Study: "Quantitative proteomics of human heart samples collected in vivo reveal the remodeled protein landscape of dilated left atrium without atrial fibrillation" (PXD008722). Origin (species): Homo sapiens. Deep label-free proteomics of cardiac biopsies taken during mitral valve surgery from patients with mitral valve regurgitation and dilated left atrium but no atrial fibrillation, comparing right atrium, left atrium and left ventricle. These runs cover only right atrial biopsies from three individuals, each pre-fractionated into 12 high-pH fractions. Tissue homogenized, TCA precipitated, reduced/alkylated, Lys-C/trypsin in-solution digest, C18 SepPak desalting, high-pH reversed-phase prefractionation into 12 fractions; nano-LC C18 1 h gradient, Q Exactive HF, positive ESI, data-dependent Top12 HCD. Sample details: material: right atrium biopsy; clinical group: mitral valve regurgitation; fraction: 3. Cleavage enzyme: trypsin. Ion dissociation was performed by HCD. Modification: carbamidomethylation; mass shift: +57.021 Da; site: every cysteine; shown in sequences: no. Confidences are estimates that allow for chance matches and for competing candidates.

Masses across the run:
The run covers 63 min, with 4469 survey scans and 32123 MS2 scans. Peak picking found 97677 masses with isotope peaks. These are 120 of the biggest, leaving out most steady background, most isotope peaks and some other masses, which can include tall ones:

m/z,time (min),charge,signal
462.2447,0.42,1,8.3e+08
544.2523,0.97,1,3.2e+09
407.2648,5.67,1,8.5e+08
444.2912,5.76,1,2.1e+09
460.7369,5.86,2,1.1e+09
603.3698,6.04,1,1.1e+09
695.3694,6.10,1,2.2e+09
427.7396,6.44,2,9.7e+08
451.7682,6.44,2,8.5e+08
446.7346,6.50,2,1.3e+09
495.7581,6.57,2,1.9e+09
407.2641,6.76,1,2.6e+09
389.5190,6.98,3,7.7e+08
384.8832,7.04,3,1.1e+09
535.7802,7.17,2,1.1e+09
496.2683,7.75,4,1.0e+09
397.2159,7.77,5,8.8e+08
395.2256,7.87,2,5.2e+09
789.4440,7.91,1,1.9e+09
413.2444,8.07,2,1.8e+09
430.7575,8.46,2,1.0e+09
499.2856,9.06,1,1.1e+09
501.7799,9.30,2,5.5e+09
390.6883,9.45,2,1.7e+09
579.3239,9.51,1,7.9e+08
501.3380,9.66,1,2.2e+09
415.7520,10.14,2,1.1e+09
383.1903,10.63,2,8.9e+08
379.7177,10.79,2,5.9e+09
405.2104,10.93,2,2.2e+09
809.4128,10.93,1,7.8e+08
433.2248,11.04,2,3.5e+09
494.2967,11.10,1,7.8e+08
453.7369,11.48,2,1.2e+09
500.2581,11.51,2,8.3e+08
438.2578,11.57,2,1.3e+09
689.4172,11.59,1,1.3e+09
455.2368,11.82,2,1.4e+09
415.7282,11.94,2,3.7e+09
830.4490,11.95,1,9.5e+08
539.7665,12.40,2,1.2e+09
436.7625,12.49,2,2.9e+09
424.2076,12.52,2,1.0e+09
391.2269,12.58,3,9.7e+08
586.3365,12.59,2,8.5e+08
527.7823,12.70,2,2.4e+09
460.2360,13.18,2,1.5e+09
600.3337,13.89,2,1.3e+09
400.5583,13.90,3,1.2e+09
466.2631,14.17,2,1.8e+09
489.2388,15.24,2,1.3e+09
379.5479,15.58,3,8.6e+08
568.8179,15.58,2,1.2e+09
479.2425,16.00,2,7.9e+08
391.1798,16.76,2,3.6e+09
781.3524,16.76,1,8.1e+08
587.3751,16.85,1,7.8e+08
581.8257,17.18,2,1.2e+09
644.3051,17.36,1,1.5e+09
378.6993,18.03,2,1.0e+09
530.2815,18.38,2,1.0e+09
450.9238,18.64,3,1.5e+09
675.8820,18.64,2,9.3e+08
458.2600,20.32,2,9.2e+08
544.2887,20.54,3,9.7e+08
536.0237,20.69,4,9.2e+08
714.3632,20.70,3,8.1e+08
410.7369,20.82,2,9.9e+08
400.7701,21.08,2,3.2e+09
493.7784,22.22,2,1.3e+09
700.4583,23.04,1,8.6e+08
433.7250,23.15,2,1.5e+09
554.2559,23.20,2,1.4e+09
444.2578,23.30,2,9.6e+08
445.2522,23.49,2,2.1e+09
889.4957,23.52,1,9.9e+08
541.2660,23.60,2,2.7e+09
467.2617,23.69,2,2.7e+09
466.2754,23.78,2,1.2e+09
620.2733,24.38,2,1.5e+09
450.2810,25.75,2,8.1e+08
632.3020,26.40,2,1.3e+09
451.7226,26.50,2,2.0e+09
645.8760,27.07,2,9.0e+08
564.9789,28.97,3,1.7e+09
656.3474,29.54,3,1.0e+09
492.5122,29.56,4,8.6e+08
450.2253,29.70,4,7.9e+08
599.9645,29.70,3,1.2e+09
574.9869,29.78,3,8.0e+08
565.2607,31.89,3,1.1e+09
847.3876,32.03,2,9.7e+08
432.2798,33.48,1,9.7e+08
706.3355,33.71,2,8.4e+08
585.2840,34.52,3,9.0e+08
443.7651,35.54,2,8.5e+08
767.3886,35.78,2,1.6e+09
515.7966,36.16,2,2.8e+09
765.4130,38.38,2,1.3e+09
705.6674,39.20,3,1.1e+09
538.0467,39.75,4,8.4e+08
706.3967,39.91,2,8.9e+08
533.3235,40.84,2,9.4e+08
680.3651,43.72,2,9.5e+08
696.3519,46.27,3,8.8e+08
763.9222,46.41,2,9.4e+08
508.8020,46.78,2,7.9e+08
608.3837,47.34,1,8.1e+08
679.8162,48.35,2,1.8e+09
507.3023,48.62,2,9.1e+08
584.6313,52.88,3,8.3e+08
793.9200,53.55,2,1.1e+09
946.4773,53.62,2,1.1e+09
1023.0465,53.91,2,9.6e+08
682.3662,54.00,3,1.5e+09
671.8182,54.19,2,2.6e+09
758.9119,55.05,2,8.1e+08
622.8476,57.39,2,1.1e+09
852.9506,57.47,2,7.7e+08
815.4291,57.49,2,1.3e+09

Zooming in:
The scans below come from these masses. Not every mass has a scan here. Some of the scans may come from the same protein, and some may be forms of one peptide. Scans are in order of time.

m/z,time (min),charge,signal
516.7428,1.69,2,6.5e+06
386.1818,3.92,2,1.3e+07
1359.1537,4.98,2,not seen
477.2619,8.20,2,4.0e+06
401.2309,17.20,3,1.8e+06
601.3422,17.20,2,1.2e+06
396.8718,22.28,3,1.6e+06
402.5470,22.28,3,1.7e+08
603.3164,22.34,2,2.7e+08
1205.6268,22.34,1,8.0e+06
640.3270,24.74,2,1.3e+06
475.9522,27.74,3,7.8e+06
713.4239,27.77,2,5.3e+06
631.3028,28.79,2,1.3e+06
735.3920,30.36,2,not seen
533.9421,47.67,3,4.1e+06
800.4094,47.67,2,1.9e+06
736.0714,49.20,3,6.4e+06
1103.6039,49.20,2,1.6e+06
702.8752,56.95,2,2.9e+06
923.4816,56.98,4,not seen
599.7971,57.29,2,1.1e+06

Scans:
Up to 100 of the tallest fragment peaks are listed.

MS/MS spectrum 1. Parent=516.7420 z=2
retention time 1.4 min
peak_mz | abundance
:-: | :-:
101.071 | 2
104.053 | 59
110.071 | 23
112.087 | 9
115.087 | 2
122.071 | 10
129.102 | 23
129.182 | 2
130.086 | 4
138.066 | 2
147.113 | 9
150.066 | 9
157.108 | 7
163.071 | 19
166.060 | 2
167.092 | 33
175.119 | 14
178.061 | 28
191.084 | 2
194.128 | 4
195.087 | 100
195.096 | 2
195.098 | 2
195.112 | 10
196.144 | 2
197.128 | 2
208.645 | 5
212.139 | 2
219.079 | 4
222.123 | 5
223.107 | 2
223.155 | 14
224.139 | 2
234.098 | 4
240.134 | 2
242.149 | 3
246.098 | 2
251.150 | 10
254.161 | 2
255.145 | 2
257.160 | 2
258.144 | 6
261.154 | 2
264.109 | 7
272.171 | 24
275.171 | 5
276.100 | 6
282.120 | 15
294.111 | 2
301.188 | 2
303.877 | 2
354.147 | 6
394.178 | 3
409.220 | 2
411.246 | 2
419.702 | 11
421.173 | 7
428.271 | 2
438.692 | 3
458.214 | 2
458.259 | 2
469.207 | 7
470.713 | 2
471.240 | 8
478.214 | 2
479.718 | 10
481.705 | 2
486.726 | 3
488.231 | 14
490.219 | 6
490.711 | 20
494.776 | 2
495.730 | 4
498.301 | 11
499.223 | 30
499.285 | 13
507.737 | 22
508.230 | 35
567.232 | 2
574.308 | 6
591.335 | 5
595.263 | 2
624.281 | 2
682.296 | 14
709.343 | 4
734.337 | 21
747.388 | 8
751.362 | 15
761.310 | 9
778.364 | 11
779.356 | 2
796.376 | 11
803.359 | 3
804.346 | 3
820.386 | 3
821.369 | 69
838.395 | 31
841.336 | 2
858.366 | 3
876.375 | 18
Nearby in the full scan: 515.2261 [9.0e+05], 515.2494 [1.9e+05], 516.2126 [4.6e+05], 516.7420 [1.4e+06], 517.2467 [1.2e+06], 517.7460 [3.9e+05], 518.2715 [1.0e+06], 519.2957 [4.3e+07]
Marked peaks:
ion	m/z
y1	175.119
y2	272.171
y3	428.271
y4	591.335
y5	751.362
y6	838.395
y6²⁺	419.702
y7²⁺	488.231
b2	195.087
b3	282.120
b6	761.310
b7	858.366
y1-H2O	157.108
y2-H2O	254.161
y2-NH3	255.145
y3-NH3	411.246
y4-NH3	574.308
y5-NH3	734.337
y6-H2O	820.386
y6-NH3	821.369
y7-NH3²⁺	479.718
b3-H2O	264.109
b7-NH3	841.336
b7-NH3²⁺	421.173
a2	167.092
parent-H2O²⁺	507.737
parent-NH3²⁺	508.230
int(SCYR)	567.232
H immonium	110.071
R-NH3 immonium	112.087
Matches:
* GHSCYRPR, probability 0.99

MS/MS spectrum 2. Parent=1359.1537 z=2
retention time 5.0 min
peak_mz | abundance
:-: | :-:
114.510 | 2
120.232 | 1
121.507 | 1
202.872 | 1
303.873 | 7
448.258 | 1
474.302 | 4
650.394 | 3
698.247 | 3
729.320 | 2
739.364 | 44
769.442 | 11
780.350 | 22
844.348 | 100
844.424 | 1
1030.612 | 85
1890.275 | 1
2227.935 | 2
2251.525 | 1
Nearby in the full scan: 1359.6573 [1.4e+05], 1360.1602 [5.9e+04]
Marked peaks: no assignments
Matches: no peptide assigned

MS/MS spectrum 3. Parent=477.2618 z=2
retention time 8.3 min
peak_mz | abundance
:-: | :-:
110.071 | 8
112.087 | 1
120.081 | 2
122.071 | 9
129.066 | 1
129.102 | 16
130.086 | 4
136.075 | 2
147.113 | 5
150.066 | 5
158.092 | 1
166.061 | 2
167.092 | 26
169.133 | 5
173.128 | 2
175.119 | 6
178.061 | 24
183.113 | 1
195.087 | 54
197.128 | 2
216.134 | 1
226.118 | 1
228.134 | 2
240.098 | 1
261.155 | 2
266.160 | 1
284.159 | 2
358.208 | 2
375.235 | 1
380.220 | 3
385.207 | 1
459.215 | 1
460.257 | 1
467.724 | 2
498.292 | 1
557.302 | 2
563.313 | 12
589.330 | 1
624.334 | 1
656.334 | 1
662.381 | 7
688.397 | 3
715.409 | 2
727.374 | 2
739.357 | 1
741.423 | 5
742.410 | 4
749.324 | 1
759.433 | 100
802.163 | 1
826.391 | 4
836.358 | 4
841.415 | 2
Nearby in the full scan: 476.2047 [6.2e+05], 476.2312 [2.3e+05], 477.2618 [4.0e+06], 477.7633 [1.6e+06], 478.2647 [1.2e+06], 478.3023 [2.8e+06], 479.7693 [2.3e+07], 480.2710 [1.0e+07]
Marked peaks:
ion	m/z
y1	175.119
y3	375.235
y5	563.313
y6	662.381
y7	759.433
y7²⁺	380.220
b2	195.087
y1-NH3	158.092
y3-NH3	358.208
y7-H2O	741.423
y7-NH3	742.410
a2	167.092
int(PV-CO)	169.133
int(PV)	197.128
int(PVS)	284.159
int(PVST)	385.207
int(PVSTL)	498.292
H immonium	110.071
R-NH3 immonium	112.087
Matches:
* GHPVSTLSR, probability 0.99

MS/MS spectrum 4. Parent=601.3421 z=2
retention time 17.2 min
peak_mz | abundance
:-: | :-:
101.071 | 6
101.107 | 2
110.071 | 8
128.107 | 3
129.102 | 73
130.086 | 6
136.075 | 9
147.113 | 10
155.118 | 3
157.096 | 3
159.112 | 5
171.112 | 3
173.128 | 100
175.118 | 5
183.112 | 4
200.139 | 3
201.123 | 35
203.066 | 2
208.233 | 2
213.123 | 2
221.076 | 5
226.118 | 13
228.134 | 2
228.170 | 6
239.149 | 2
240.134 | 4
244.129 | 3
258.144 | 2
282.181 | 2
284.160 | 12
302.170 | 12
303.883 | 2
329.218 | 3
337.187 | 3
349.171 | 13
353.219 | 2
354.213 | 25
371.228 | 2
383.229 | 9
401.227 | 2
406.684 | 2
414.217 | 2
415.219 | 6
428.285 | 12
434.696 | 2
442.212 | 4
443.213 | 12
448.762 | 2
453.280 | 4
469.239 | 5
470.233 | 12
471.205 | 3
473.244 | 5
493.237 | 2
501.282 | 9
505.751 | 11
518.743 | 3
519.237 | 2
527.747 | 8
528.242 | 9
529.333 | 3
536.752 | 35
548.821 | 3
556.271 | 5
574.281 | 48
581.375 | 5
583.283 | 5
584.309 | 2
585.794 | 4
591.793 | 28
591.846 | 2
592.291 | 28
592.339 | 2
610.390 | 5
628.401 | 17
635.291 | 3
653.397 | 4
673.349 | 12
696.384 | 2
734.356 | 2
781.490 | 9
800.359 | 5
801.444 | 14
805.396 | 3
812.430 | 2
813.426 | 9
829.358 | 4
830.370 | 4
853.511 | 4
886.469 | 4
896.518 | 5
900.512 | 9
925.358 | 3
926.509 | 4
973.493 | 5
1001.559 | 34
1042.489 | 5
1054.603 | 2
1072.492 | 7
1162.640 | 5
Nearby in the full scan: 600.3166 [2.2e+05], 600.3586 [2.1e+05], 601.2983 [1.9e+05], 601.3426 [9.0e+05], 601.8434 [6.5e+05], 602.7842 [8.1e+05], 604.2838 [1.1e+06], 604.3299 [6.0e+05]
Marked peaks:
ion	m/z
y2	221.076
y3	349.171
y5	574.281
y6	673.349
y7	801.444
y7²⁺	401.227
y8	900.512
y9	1001.559
y9²⁺	501.282
b2	201.123
b3	302.170
b5	529.333
b6	628.401
b8	853.511
b10²⁺	548.821
y2-H2O	203.066
y5-H2O	556.271
b2-H2O	183.112
b3-H2O	284.160
b4-H2O	383.229
b6-H2O	610.390
a2	173.128
parent-H2O²⁺	592.339
int(PQ)	226.118
int(VK)	228.170
int(KN(deam))	244.129
int(TVK)	329.218
int(PQK)	354.213
int(VTVK)	428.285
int(KVPQ)	453.280
int(PQKN(deam))	469.239
Q immonium	101.071
K immonium	101.107
Matches:
* TVTVKVPQKN(deam)S, probability 0.99

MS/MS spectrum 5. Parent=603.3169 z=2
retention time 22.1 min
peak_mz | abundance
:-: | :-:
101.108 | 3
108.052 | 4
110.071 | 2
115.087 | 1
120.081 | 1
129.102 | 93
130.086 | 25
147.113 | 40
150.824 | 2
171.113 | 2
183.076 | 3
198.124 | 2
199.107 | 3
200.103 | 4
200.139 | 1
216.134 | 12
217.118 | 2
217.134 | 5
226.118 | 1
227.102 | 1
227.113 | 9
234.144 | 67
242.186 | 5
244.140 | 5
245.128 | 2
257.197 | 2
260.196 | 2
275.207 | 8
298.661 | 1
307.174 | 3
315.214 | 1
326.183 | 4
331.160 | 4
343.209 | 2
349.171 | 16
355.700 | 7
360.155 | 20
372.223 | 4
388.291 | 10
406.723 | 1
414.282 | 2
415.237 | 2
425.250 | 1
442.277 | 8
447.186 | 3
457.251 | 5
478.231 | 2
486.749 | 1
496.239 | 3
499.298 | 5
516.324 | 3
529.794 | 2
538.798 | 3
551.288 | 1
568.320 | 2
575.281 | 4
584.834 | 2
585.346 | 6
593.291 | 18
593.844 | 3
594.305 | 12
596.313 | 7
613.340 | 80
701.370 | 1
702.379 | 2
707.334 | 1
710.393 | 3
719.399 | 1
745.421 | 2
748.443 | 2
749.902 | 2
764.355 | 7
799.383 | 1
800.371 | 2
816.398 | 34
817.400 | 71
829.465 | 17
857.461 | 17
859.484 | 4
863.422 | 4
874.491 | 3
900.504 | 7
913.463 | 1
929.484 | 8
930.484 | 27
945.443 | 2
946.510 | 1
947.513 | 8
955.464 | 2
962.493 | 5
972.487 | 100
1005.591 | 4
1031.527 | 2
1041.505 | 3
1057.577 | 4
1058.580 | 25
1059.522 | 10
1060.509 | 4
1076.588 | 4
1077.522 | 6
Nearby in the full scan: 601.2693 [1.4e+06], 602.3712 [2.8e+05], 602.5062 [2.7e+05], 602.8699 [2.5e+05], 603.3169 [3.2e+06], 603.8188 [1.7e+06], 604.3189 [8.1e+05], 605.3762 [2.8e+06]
Marked peaks:
ion	m/z
y1	147.113
y2	234.144
y3	349.171
y4	496.239
y5	593.291
y6	707.334
y7	764.355
y8	863.422
y9	962.493
b2	244.140
b3	343.209
b4	442.277
b5	499.298
b6	613.340
b6²⁺	307.174
b7	710.393
b7²⁺	355.700
b8	857.461
b9	972.487
b9²⁺	486.749
b10	1059.522
y1-H2O	129.102
y1-NH3	130.086
y2-H2O	216.134
y2-NH3	217.118
y3-H2O	331.160
y4-H2O	478.231
y5-H2O	575.281
y10-NH3²⁺	551.288
b2-NH3	227.113
b3-NH3	326.183
b4-NH3	425.250
b6-NH3	596.313
b6-NH3²⁺	298.661
b9-NH3	955.464
b10-H2O	1041.505
a3	315.214
a4	414.282
a6	585.346
a8	829.465
a10	1031.527
parent-H2O²⁺	594.305
int(PF-CO)	217.134
int(PF)	245.128
int(PFD)	360.155
int(PFDS)	447.186
K immonium	101.108
F immonium	120.081
Matches:
* SRVVGNPFDSK, probability 0.99

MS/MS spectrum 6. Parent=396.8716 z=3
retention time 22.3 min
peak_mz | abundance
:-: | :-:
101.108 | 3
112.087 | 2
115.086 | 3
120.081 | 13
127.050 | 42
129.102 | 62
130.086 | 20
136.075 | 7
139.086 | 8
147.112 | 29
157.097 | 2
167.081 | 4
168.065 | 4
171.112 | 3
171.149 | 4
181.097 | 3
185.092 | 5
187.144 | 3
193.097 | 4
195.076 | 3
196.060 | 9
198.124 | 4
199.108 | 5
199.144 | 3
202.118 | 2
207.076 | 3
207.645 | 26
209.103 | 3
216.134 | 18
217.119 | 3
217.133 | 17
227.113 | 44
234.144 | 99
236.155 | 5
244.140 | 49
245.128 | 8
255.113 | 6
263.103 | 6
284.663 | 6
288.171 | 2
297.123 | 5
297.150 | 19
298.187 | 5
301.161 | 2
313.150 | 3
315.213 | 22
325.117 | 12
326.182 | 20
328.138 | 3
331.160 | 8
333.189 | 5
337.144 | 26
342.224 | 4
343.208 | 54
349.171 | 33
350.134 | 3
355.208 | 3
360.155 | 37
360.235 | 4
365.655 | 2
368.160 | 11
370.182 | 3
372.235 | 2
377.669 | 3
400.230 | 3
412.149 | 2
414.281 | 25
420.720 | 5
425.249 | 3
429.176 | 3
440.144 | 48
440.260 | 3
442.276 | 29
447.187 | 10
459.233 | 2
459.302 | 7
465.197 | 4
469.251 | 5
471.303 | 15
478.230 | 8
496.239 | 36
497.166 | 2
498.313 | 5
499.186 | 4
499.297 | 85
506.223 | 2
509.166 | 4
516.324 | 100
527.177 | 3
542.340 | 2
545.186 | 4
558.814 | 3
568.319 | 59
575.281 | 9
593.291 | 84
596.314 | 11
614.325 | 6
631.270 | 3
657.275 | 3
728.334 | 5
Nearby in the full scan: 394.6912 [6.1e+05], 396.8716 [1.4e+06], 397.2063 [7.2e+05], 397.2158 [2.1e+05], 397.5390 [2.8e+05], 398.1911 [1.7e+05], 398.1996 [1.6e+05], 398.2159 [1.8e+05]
Relative to scan 5, this peptide measures about 17.03 Da lighter. The peaks in common include that scan's b3, b4, b5, y1, y2, y3, y4 and y5. Shifted by that mass, divided by the ion's charge: that scan's b6 to 596.314, b9²⁺ to 478.230.
Marked peaks:
ion	m/z
y1	147.112
y2	234.144
y3	349.171
y4	496.239
y5	593.291
y5²⁺	297.150
b2	244.140
b3	343.208
b4	442.276
b5	499.297
b6	596.314
b8²⁺	420.720
b9²⁺	478.230
y1-H2O	129.102
y1-NH3	130.086
y2-H2O	216.134
y2-NH3	217.119
y3-H2O	331.160
y5-H2O	575.281
y6-NH3²⁺	337.144
y7-NH3²⁺	365.655
b2-NH3	227.113
b3-NH3	326.182
b4-NH3	425.249
a3	315.213
a4	414.281
a5	471.303
a6	568.319
int(VG)	157.097
int(N(-nh3)P-CO)	167.081
int(VV-CO)	171.149
int(N(-nh3)P)	195.076
int(VV)	199.144
int(PF-CO)	217.133
int(PF)	245.128
int(FD)	263.103
int(FDS)	350.134
int(PFD)	360.155
int(PFDS)	447.187
K immonium	101.108
R-NH3 immonium	112.087
F immonium	120.081
Matches:
* SRVVGN(-nh3)PFDSK, probability 0.90

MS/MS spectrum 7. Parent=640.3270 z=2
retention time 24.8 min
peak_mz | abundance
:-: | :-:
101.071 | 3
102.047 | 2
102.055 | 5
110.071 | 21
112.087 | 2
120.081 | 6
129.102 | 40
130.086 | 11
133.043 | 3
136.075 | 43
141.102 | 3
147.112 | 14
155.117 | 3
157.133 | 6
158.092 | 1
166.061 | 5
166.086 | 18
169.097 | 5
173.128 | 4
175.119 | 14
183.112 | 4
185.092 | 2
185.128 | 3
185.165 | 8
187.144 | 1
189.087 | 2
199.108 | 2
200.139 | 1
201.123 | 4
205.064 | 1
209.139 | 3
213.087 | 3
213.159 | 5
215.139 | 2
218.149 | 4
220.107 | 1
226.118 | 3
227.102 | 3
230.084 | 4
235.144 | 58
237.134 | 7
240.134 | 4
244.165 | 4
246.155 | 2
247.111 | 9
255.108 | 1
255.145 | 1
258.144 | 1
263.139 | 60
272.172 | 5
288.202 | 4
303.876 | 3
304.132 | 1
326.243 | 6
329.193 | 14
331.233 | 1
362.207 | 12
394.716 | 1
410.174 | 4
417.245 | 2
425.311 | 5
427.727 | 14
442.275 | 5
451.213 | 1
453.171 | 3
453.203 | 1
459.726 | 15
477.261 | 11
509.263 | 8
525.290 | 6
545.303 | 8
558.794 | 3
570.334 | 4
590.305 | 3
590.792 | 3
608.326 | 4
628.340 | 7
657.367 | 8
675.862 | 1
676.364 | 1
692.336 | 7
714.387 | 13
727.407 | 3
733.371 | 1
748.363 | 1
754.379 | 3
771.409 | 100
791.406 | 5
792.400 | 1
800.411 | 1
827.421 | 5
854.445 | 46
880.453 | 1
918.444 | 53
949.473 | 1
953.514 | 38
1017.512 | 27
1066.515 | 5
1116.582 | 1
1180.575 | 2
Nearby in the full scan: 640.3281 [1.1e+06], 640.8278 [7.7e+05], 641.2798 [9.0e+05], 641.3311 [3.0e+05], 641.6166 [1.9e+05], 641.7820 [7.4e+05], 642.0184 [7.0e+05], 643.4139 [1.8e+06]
Marked peaks:
ion	m/z
y1	175.119
y2	272.172
y3	329.193
y4	442.275
y5	570.334
y6	657.367
y7	714.387
y8	771.409
y9	918.444
y9²⁺	459.726
y10	1017.512
y10²⁺	509.263
y11	1180.575
y11²⁺	590.792
b2	263.139
b3	362.207
y1-NH3	158.092
y2-NH3	255.145
y8-NH3	754.379
y9-CH4SO	854.445
y9-CH4SO²⁺	427.727
y9-NH3²⁺	451.213
y10-CH4SO	953.514
y10-CH4SO²⁺	477.261
y11-CH4SO	1116.582
y11-CH4SO²⁺	558.794
a2	235.144
parent-CH4SO²⁺	608.326
int(M(ox)G)	205.064
int(VM(ox))	247.111
int(VM(ox)G)	304.132
int(YVM(ox))	410.174
Q immonium	101.071
R-NH3 immonium	112.087
Y immonium	136.075
Matches:
* VYVM(ox)GGSQLGPR, probability 0.99

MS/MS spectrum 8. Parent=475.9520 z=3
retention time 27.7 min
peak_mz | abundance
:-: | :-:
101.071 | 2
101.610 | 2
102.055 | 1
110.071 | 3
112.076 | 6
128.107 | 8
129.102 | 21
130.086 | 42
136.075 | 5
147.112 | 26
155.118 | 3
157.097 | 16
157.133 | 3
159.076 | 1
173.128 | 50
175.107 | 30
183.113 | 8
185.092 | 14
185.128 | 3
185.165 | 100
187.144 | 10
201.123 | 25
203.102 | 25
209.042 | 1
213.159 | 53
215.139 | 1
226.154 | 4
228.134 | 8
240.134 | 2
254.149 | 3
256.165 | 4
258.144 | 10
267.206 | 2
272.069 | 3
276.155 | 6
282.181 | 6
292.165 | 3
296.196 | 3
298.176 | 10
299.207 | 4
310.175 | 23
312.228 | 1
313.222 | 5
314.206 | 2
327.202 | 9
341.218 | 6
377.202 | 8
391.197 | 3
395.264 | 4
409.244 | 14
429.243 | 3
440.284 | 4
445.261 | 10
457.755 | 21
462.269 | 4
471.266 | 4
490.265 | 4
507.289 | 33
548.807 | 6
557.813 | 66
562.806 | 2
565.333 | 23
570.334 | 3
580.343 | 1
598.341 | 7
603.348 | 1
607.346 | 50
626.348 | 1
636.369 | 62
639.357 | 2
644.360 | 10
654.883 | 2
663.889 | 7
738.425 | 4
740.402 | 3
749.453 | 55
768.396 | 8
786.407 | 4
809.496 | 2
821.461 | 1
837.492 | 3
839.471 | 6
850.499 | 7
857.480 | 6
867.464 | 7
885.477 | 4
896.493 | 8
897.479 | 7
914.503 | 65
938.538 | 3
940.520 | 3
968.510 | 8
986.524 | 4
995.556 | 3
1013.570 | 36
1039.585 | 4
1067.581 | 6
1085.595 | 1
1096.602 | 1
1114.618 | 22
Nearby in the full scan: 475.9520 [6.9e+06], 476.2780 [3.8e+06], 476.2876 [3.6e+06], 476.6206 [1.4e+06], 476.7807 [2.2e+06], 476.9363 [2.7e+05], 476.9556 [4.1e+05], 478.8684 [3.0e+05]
Marked peaks:
ion	m/z
y1	147.112
y2	276.155
y3	377.202
y6	644.360
y8	857.480
y8²⁺	429.243
y9	914.503
y9²⁺	457.755
y10	1013.570
y10²⁺	507.289
y11	1114.618
y11²⁺	557.813
y12²⁺	607.346
y13²⁺	663.889
b2	213.159
b3	312.228
y1-H2O	129.102
y1-NH3	130.086
y2-H2O	258.144
y6-H2O	626.348
y8-H2O	839.471
y9-H2O	896.493
y9-NH3	897.479
y10-H2O	995.556
y11-H2O	1096.602
y11-H2O²⁺	548.807
y12-H2O²⁺	598.341
y13-H2O²⁺	654.883
b4-H2O	395.264
a2	185.165
int(VG)	157.097
int(VT-CO)	173.128
int(VT-H2O)	183.113
int(LT-CO)	187.144
int(VT)	201.123
int(LT)	215.139
int(LVT-H2O)	296.196
int(LVT)	314.206
E immonium	102.055
Matches:
* VLVTVGGRPGLTEK, probability 0.99

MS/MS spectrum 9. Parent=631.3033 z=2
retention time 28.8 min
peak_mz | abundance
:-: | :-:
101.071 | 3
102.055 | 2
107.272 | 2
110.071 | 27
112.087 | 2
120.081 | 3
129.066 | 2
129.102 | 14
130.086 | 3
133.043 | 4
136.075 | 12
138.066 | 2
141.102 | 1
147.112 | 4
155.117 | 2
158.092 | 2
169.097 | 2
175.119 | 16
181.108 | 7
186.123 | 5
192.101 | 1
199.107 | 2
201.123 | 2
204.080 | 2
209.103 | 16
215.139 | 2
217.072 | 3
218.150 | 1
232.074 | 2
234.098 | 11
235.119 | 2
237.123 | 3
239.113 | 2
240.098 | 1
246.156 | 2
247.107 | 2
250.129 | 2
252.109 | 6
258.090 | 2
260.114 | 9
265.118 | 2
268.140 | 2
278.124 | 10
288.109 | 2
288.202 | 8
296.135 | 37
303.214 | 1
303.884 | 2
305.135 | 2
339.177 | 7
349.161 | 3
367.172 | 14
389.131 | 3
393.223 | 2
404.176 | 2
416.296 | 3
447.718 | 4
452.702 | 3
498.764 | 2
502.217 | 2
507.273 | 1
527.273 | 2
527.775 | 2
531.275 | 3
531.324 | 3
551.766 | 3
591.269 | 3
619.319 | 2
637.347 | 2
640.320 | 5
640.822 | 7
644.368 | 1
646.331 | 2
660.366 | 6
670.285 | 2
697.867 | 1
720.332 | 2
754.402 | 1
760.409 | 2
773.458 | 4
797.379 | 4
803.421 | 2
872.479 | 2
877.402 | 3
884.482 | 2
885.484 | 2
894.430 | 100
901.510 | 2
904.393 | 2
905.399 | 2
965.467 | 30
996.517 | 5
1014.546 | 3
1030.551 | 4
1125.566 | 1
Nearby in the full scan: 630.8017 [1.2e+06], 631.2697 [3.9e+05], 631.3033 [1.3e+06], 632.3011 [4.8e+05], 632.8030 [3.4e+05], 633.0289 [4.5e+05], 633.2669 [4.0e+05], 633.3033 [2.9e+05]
Marked peaks:
ion	m/z
y1	175.119
y2	246.156
y3	393.223
y5	637.347
y6	797.379
y7	894.430
y7²⁺	447.718
y8	965.467
y9²⁺	551.766
b3	296.135
b4	367.172
y1-NH3	158.092
y7-NH3	877.402
b3-H2O	278.124
b4-H2O	349.161
a3	268.140
a4	339.177
int(AP-CO)	141.102
int(AP)	169.097
int(HA-CO)	181.108
int(HA)	209.103
int(TH)	239.113
int(PC)	258.090
int(PCM)	389.131
int(PCML)	502.217
H immonium	110.071
R-NH3 immonium	112.087
F immonium	120.081
C(cam) immonium	133.043
Matches:
* GTHAPCMLFAR isolated at M+1, probability 0.99

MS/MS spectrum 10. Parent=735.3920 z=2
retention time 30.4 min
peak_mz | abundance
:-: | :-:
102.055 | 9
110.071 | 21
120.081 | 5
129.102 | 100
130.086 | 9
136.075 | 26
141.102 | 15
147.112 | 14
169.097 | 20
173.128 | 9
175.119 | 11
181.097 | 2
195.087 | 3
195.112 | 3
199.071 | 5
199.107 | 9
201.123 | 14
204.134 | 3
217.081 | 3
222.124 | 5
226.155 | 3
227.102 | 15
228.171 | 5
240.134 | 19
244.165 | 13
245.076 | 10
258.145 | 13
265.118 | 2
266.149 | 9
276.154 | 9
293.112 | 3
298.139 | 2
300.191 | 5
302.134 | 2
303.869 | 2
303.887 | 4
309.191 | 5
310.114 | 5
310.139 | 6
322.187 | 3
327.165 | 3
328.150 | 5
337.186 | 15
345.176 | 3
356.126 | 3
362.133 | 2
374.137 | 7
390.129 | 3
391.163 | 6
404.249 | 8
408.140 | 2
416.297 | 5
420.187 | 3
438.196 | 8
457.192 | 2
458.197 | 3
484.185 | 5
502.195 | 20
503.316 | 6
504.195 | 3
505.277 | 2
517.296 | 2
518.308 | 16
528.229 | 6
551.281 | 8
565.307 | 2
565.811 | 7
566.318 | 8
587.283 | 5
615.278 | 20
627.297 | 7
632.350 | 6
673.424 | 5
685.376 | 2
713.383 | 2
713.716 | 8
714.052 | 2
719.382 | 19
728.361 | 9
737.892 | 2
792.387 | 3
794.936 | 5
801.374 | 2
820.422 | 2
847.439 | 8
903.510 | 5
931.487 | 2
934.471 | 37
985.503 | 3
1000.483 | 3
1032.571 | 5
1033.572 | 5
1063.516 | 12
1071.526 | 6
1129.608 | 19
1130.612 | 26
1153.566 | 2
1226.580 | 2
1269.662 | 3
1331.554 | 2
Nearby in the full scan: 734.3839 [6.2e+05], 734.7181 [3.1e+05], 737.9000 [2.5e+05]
Marked peaks:
ion	m/z
y1	147.112
y2	204.134
y7	792.387
y9	1000.483
y10	1071.526
y12	1269.662
b2	201.123
b3	300.191
b11	1153.566
y1-H2O	129.102
y1-NH3	130.086
a2	173.128
H immonium	110.071
Matches:
* TVVVAAHCVTDLGK, probability 0.90

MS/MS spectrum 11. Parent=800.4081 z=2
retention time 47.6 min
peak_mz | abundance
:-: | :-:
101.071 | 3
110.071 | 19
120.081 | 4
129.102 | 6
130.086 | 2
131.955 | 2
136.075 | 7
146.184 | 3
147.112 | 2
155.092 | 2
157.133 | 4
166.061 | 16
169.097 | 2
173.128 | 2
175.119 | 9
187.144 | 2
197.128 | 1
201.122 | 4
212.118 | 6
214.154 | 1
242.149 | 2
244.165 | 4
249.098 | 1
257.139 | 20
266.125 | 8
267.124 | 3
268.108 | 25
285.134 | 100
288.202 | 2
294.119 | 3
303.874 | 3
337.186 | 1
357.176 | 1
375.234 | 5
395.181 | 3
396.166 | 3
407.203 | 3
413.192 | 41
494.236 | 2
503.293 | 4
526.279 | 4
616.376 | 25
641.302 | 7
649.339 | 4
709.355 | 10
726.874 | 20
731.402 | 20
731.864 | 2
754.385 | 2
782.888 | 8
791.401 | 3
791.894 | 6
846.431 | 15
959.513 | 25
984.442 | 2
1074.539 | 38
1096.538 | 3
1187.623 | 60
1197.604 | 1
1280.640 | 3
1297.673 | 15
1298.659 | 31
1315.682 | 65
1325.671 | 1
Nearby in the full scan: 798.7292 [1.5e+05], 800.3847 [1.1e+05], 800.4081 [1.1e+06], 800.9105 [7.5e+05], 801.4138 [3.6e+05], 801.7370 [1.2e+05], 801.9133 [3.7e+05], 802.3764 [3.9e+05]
Marked peaks:
ion	m/z
y1	175.119
y2	288.202
y3	375.234
y4	503.293
y5	616.376
y6	731.402
y7	846.431
y8	959.513
y9	1074.539
y10	1187.623
y11	1315.682
y12²⁺	726.874
b2	285.134
b3	413.192
b4	526.279
b5	641.302
b6	754.385
b8	984.442
y11-H2O	1297.673
y11-NH3	1298.659
y11-H2O²⁺	649.339
b2-H2O	267.124
b3-H2O	395.181
b3-NH3	396.166
a2	257.139
parent-H2O²⁺	791.401
parent-NH3²⁺	791.894
int(SI-CO)	173.128
int(SI)	201.122
int(QL-CO)	214.154
int(QL)	242.149
int(HQ)	266.125
int(QLD)	357.176
int(HQLD)	494.236
Q immonium	101.071
H immonium	110.071
F immonium	120.081
Matches:
* FHQLDIDDLQSIR, probability 0.99

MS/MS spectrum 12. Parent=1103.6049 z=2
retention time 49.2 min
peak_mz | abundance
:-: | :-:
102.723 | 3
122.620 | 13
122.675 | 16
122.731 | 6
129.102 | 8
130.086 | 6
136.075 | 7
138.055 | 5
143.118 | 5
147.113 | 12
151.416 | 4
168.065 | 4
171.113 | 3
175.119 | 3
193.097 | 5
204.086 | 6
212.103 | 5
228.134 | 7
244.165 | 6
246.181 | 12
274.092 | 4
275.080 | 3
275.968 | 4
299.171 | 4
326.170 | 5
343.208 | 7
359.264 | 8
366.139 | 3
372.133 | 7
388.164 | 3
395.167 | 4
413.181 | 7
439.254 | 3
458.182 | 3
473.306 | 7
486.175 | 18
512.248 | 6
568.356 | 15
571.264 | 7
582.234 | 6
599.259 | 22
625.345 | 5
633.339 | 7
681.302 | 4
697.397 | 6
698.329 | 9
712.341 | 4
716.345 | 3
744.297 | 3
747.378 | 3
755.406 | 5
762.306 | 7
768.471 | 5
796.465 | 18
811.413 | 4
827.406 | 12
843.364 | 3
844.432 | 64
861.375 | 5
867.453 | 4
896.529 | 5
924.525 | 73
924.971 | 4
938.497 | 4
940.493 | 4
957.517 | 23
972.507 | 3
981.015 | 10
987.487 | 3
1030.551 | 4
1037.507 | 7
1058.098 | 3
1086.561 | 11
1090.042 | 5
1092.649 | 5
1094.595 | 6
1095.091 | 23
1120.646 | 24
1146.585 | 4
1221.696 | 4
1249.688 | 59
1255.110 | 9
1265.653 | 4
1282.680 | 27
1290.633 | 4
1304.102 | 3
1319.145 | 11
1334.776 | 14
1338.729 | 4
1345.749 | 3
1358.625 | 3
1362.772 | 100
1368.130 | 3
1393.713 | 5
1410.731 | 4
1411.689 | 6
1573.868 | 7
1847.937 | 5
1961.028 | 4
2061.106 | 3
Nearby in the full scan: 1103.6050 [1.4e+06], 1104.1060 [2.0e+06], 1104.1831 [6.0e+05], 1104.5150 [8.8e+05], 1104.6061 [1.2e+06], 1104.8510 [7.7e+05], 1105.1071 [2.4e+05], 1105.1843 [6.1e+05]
Marked peaks:
ion	m/z
y1	147.113
y2	246.181
y3	359.264
y4	473.306
y5	633.339
y6	747.378
y7	844.432
y8	957.517
y9	1086.561
y11	1282.680
y12	1410.731
y13²⁺	755.406
b2	228.134
b3	299.171
b5	568.356
b6	697.397
b7	796.465
b8	924.525
b10	1120.646
b11	1249.688
b11²⁺	625.345
b12	1362.772
b14	1573.868
b15²⁺	867.453
b16	1847.937
b17	1961.028
b17²⁺	981.015
b18²⁺	1030.551
y1-H2O	129.102
y1-NH3	130.086
y7-NH3	827.406
y8-NH3	940.493
y11-NH3	1265.653
y12-NH3	1393.713
y14-NH3²⁺	811.413
b12-NH3	1345.749
b17-NH3²⁺	972.507
a7	768.471
a8	896.529
a10	1092.649
a11	1221.696
a12	1334.776
parent-H2O²⁺	1094.595
parent-NH3²⁺	1095.091
int(PN)	212.103
int(NC)	275.080
int(PVE)	326.170
int(PNC)	372.133
int(CNL)	388.164
int(PVEL)	439.254
int(PNCN)	486.175
int(PNCNL)	599.259
int(PNCNLV)	698.329
Matches:
* LNALREVQPVELPNCNLVK, probability 0.99

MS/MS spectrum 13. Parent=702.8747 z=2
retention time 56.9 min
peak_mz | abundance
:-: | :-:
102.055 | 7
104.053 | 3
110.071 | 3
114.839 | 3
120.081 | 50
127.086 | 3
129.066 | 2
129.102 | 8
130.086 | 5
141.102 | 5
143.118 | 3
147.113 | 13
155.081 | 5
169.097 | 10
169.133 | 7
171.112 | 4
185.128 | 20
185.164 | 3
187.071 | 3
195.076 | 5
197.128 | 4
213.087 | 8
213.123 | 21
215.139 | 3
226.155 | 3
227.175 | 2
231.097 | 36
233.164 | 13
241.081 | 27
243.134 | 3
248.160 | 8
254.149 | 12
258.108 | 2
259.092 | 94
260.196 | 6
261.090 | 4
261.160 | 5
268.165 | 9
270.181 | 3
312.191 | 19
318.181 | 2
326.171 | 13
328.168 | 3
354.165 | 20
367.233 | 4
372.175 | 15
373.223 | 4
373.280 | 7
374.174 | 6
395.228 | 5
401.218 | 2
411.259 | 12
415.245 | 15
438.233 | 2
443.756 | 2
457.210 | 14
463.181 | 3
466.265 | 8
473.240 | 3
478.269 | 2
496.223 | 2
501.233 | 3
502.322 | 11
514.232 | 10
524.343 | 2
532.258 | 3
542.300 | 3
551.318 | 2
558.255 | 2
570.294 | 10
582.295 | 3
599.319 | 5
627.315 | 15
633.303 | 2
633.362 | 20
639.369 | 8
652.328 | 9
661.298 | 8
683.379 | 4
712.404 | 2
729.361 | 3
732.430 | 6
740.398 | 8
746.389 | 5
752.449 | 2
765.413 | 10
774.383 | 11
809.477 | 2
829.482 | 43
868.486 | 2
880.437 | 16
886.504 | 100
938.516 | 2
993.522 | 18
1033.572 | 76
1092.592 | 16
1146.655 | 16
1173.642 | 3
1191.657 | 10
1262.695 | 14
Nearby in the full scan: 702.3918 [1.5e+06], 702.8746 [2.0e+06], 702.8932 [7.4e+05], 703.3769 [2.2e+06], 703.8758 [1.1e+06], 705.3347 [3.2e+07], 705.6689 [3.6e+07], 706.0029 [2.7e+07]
Marked peaks:
ion	m/z
y1	147.113
y2	260.196
y3	373.280
y4	502.322
y5	633.362
y6	732.430
y7	829.482
y7²⁺	415.245
y8	886.504
y8²⁺	443.756
y9	1033.572
y10	1146.655
b2	259.092
b3	372.175
y1-H2O	129.102
y1-NH3	130.086
b2-H2O	241.081
b3-H2O	354.165
b4-H2O	501.233
b5-H2O	558.255
a1	102.055
a2	231.097
int(GP-CO)	127.086
int(GP)	155.081
int(PV-CO)	169.133
int(PV)	197.128
int(EI-CO)	215.139
int(IL)	227.175
int(IF-CO)	233.164
int(EI)	243.134
int(GPV)	254.149
int(MQ(deam))	261.090
int(IF)	261.160
int(IFG)	318.181
int(PVM)	328.168
int(MQ(deam)I)	374.174
int(FGPV)	401.218
int(PVMQ(deam))	457.210
int(VMQ(deam)I)	473.240
int(PVMQ(deam)I)	570.294
int(PVMQ(deam)IL)	683.379
M immonium	104.053
F immonium	120.081
Matches:
* EEIFGPVMQ(deam)ILK, probability 0.99

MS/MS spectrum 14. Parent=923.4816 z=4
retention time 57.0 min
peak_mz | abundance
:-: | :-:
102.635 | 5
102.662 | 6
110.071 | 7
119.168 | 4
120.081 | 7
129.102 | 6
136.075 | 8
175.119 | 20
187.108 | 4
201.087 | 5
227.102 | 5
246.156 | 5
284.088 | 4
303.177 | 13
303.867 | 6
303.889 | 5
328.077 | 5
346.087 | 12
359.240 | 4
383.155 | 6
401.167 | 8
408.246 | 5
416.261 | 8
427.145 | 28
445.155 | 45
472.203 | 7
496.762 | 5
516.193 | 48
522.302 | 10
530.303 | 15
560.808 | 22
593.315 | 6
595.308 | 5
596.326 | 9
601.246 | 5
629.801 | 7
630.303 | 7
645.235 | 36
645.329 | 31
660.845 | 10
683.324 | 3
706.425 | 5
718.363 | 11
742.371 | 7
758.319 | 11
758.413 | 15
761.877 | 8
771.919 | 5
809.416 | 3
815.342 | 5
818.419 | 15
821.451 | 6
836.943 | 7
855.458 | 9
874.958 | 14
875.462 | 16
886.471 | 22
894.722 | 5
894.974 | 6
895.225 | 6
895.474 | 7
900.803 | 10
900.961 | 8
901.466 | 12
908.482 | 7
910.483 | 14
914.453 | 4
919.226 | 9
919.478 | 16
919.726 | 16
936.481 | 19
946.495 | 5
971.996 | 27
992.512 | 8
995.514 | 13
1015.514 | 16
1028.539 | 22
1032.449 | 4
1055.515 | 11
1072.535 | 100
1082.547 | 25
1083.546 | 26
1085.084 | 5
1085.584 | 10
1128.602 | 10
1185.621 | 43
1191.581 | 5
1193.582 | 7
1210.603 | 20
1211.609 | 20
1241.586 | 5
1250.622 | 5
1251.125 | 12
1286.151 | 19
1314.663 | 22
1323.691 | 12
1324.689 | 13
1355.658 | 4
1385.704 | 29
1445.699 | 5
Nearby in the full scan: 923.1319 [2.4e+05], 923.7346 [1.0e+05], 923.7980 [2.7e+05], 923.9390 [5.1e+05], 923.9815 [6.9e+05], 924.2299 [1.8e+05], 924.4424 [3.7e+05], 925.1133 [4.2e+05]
Marked peaks:
ion	m/z
y1	175.119
y2	246.156
y15²⁺	936.481
y16²⁺	971.996
y17²⁺	1028.539
y18²⁺	1085.084
b11²⁺	660.845
b13²⁺	761.877
b14²⁺	818.419
b15²⁺	874.958
b16²⁺	910.483
b22²⁺	1324.689
b14-H2O²⁺	809.416
b16-H2O²⁺	901.466
parent-NH3⁴⁺	919.226
H immonium	110.071
F immonium	120.081
Y immonium	136.075
b15²⁺ M+1	875.462
parent-NH3⁴⁺ M+1	919.478
parent-NH3⁴⁺ M+2	919.726
y18²⁺ M+1	1085.584
Matches:
* RHLFSQ(deam)KPHTSSDLLAQFHYPRDPLIVEMAR, probability 0.65
* other, probability 0.35

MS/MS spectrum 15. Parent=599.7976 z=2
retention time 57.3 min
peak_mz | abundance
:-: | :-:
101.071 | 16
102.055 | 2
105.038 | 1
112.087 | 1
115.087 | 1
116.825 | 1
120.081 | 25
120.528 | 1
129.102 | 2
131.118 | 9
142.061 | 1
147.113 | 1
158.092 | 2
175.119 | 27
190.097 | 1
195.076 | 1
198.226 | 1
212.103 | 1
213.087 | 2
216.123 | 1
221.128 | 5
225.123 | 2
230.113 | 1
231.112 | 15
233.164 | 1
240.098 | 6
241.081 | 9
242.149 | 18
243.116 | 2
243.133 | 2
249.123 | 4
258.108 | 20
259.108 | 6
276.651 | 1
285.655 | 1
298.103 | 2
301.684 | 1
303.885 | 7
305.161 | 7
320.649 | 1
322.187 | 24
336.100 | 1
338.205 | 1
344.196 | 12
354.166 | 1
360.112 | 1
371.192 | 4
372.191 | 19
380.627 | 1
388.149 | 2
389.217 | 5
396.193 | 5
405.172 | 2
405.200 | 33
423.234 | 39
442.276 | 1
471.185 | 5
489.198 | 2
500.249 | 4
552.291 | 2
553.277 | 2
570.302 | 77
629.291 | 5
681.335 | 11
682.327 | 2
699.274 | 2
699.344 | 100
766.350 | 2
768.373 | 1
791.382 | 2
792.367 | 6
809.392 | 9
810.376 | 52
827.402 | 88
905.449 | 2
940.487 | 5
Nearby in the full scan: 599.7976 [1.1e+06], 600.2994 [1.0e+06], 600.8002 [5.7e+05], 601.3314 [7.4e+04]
Marked peaks:
ion	m/z
y1	175.119
y2	322.187
y3	423.234
y4	570.302
y4²⁺	285.655
y5	699.344
y6	827.402
y7	940.487
b2	259.108
b3	372.191
b4	500.249
b5	629.291
y1-NH3	158.092
y2-NH3	305.161
y4-H2O	552.291
y4-NH3	553.277
y4-H2O²⁺	276.651
y5-H2O	681.335
y6-H2O	809.392
y6-NH3	810.376
y6-H2O²⁺	405.200
a2	231.112
a3	344.196
int(FT-CO)	221.128
int(QE-CO)	230.113
int(QE-H2O)	240.098
int(IQ)	242.149
int(FT)	249.123
int(QE)	258.108
int(IQE)	371.192
int(FIQ)	389.217
int(FTF)	396.193
Q immonium	101.071
E immonium	102.055
R-NH3 immonium	112.087
F immonium	120.081
Matches:
* (pyro)-QFIQEFTFR, probability 0.99

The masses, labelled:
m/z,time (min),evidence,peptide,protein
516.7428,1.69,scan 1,GHSCYRPR,RPS6
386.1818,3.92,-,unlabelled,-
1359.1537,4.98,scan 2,unlabelled,-
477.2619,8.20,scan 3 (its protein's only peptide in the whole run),GHPVSTLSR,XRN1 (rests on one peptide)
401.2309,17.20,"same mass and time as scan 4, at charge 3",TVTVKVPQKN(deam)S,ALDH2
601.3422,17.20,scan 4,TVTVKVPQKN(deam)S,ALDH2
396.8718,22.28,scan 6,SRVVGN(-nh3)PFDSK,ALDH2
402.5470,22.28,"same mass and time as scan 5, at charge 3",SRVVGNPFDSK,ALDH2
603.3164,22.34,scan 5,SRVVGNPFDSK,ALDH2
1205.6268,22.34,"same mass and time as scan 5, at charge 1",SRVVGNPFDSK,ALDH2
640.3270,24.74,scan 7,VYVM(ox)GGSQLGPR,KLHL31
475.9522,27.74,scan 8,VLVTVGGRPGLTEK,KLHL31
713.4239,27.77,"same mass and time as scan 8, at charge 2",VLVTVGGRPGLTEK,KLHL31
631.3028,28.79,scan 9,GTHAPCMLFAR isolated at M+1,PXDNL
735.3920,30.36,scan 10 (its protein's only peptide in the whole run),TVVVAAHCVTDLGK,PAMR1 (rests on one peptide)
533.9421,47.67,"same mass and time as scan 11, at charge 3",FHQLDIDDLQSIR,CBR1 (or a close relative)
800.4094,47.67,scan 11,FHQLDIDDLQSIR,CBR1 (or a close relative)
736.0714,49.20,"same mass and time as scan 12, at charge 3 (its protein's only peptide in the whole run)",LNALREVQPVELPNCNLVK,PON1 (rests on one peptide)
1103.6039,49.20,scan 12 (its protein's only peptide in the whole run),LNALREVQPVELPNCNLVK,PON1 (rests on one peptide)
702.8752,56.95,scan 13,EEIFGPVMQ(deam)ILK,ALDH2
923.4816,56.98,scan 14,RHLFSQ(deam)KPHTSSDLLAQFHYPRDPLIVEMAR (uncertain),"PXDNL, if the peptide is right"
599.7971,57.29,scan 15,(pyro)-QFIQEFTFR,TRAPPC8

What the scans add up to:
- Scans 4, 5, 6 and 13: 3 peptides of Aldehyde dehydrogenase, mitochondrial (ALDH2, P05091). These scans cover residues 345-355, 415-426 and 507-517 of its 517 residues.
- Scans 7 and 8: 2 peptides of Kelch-like protein 31 (KLHL31, Q9H511). These scans cover residues 317-330 and 515-526 of its 634 residues.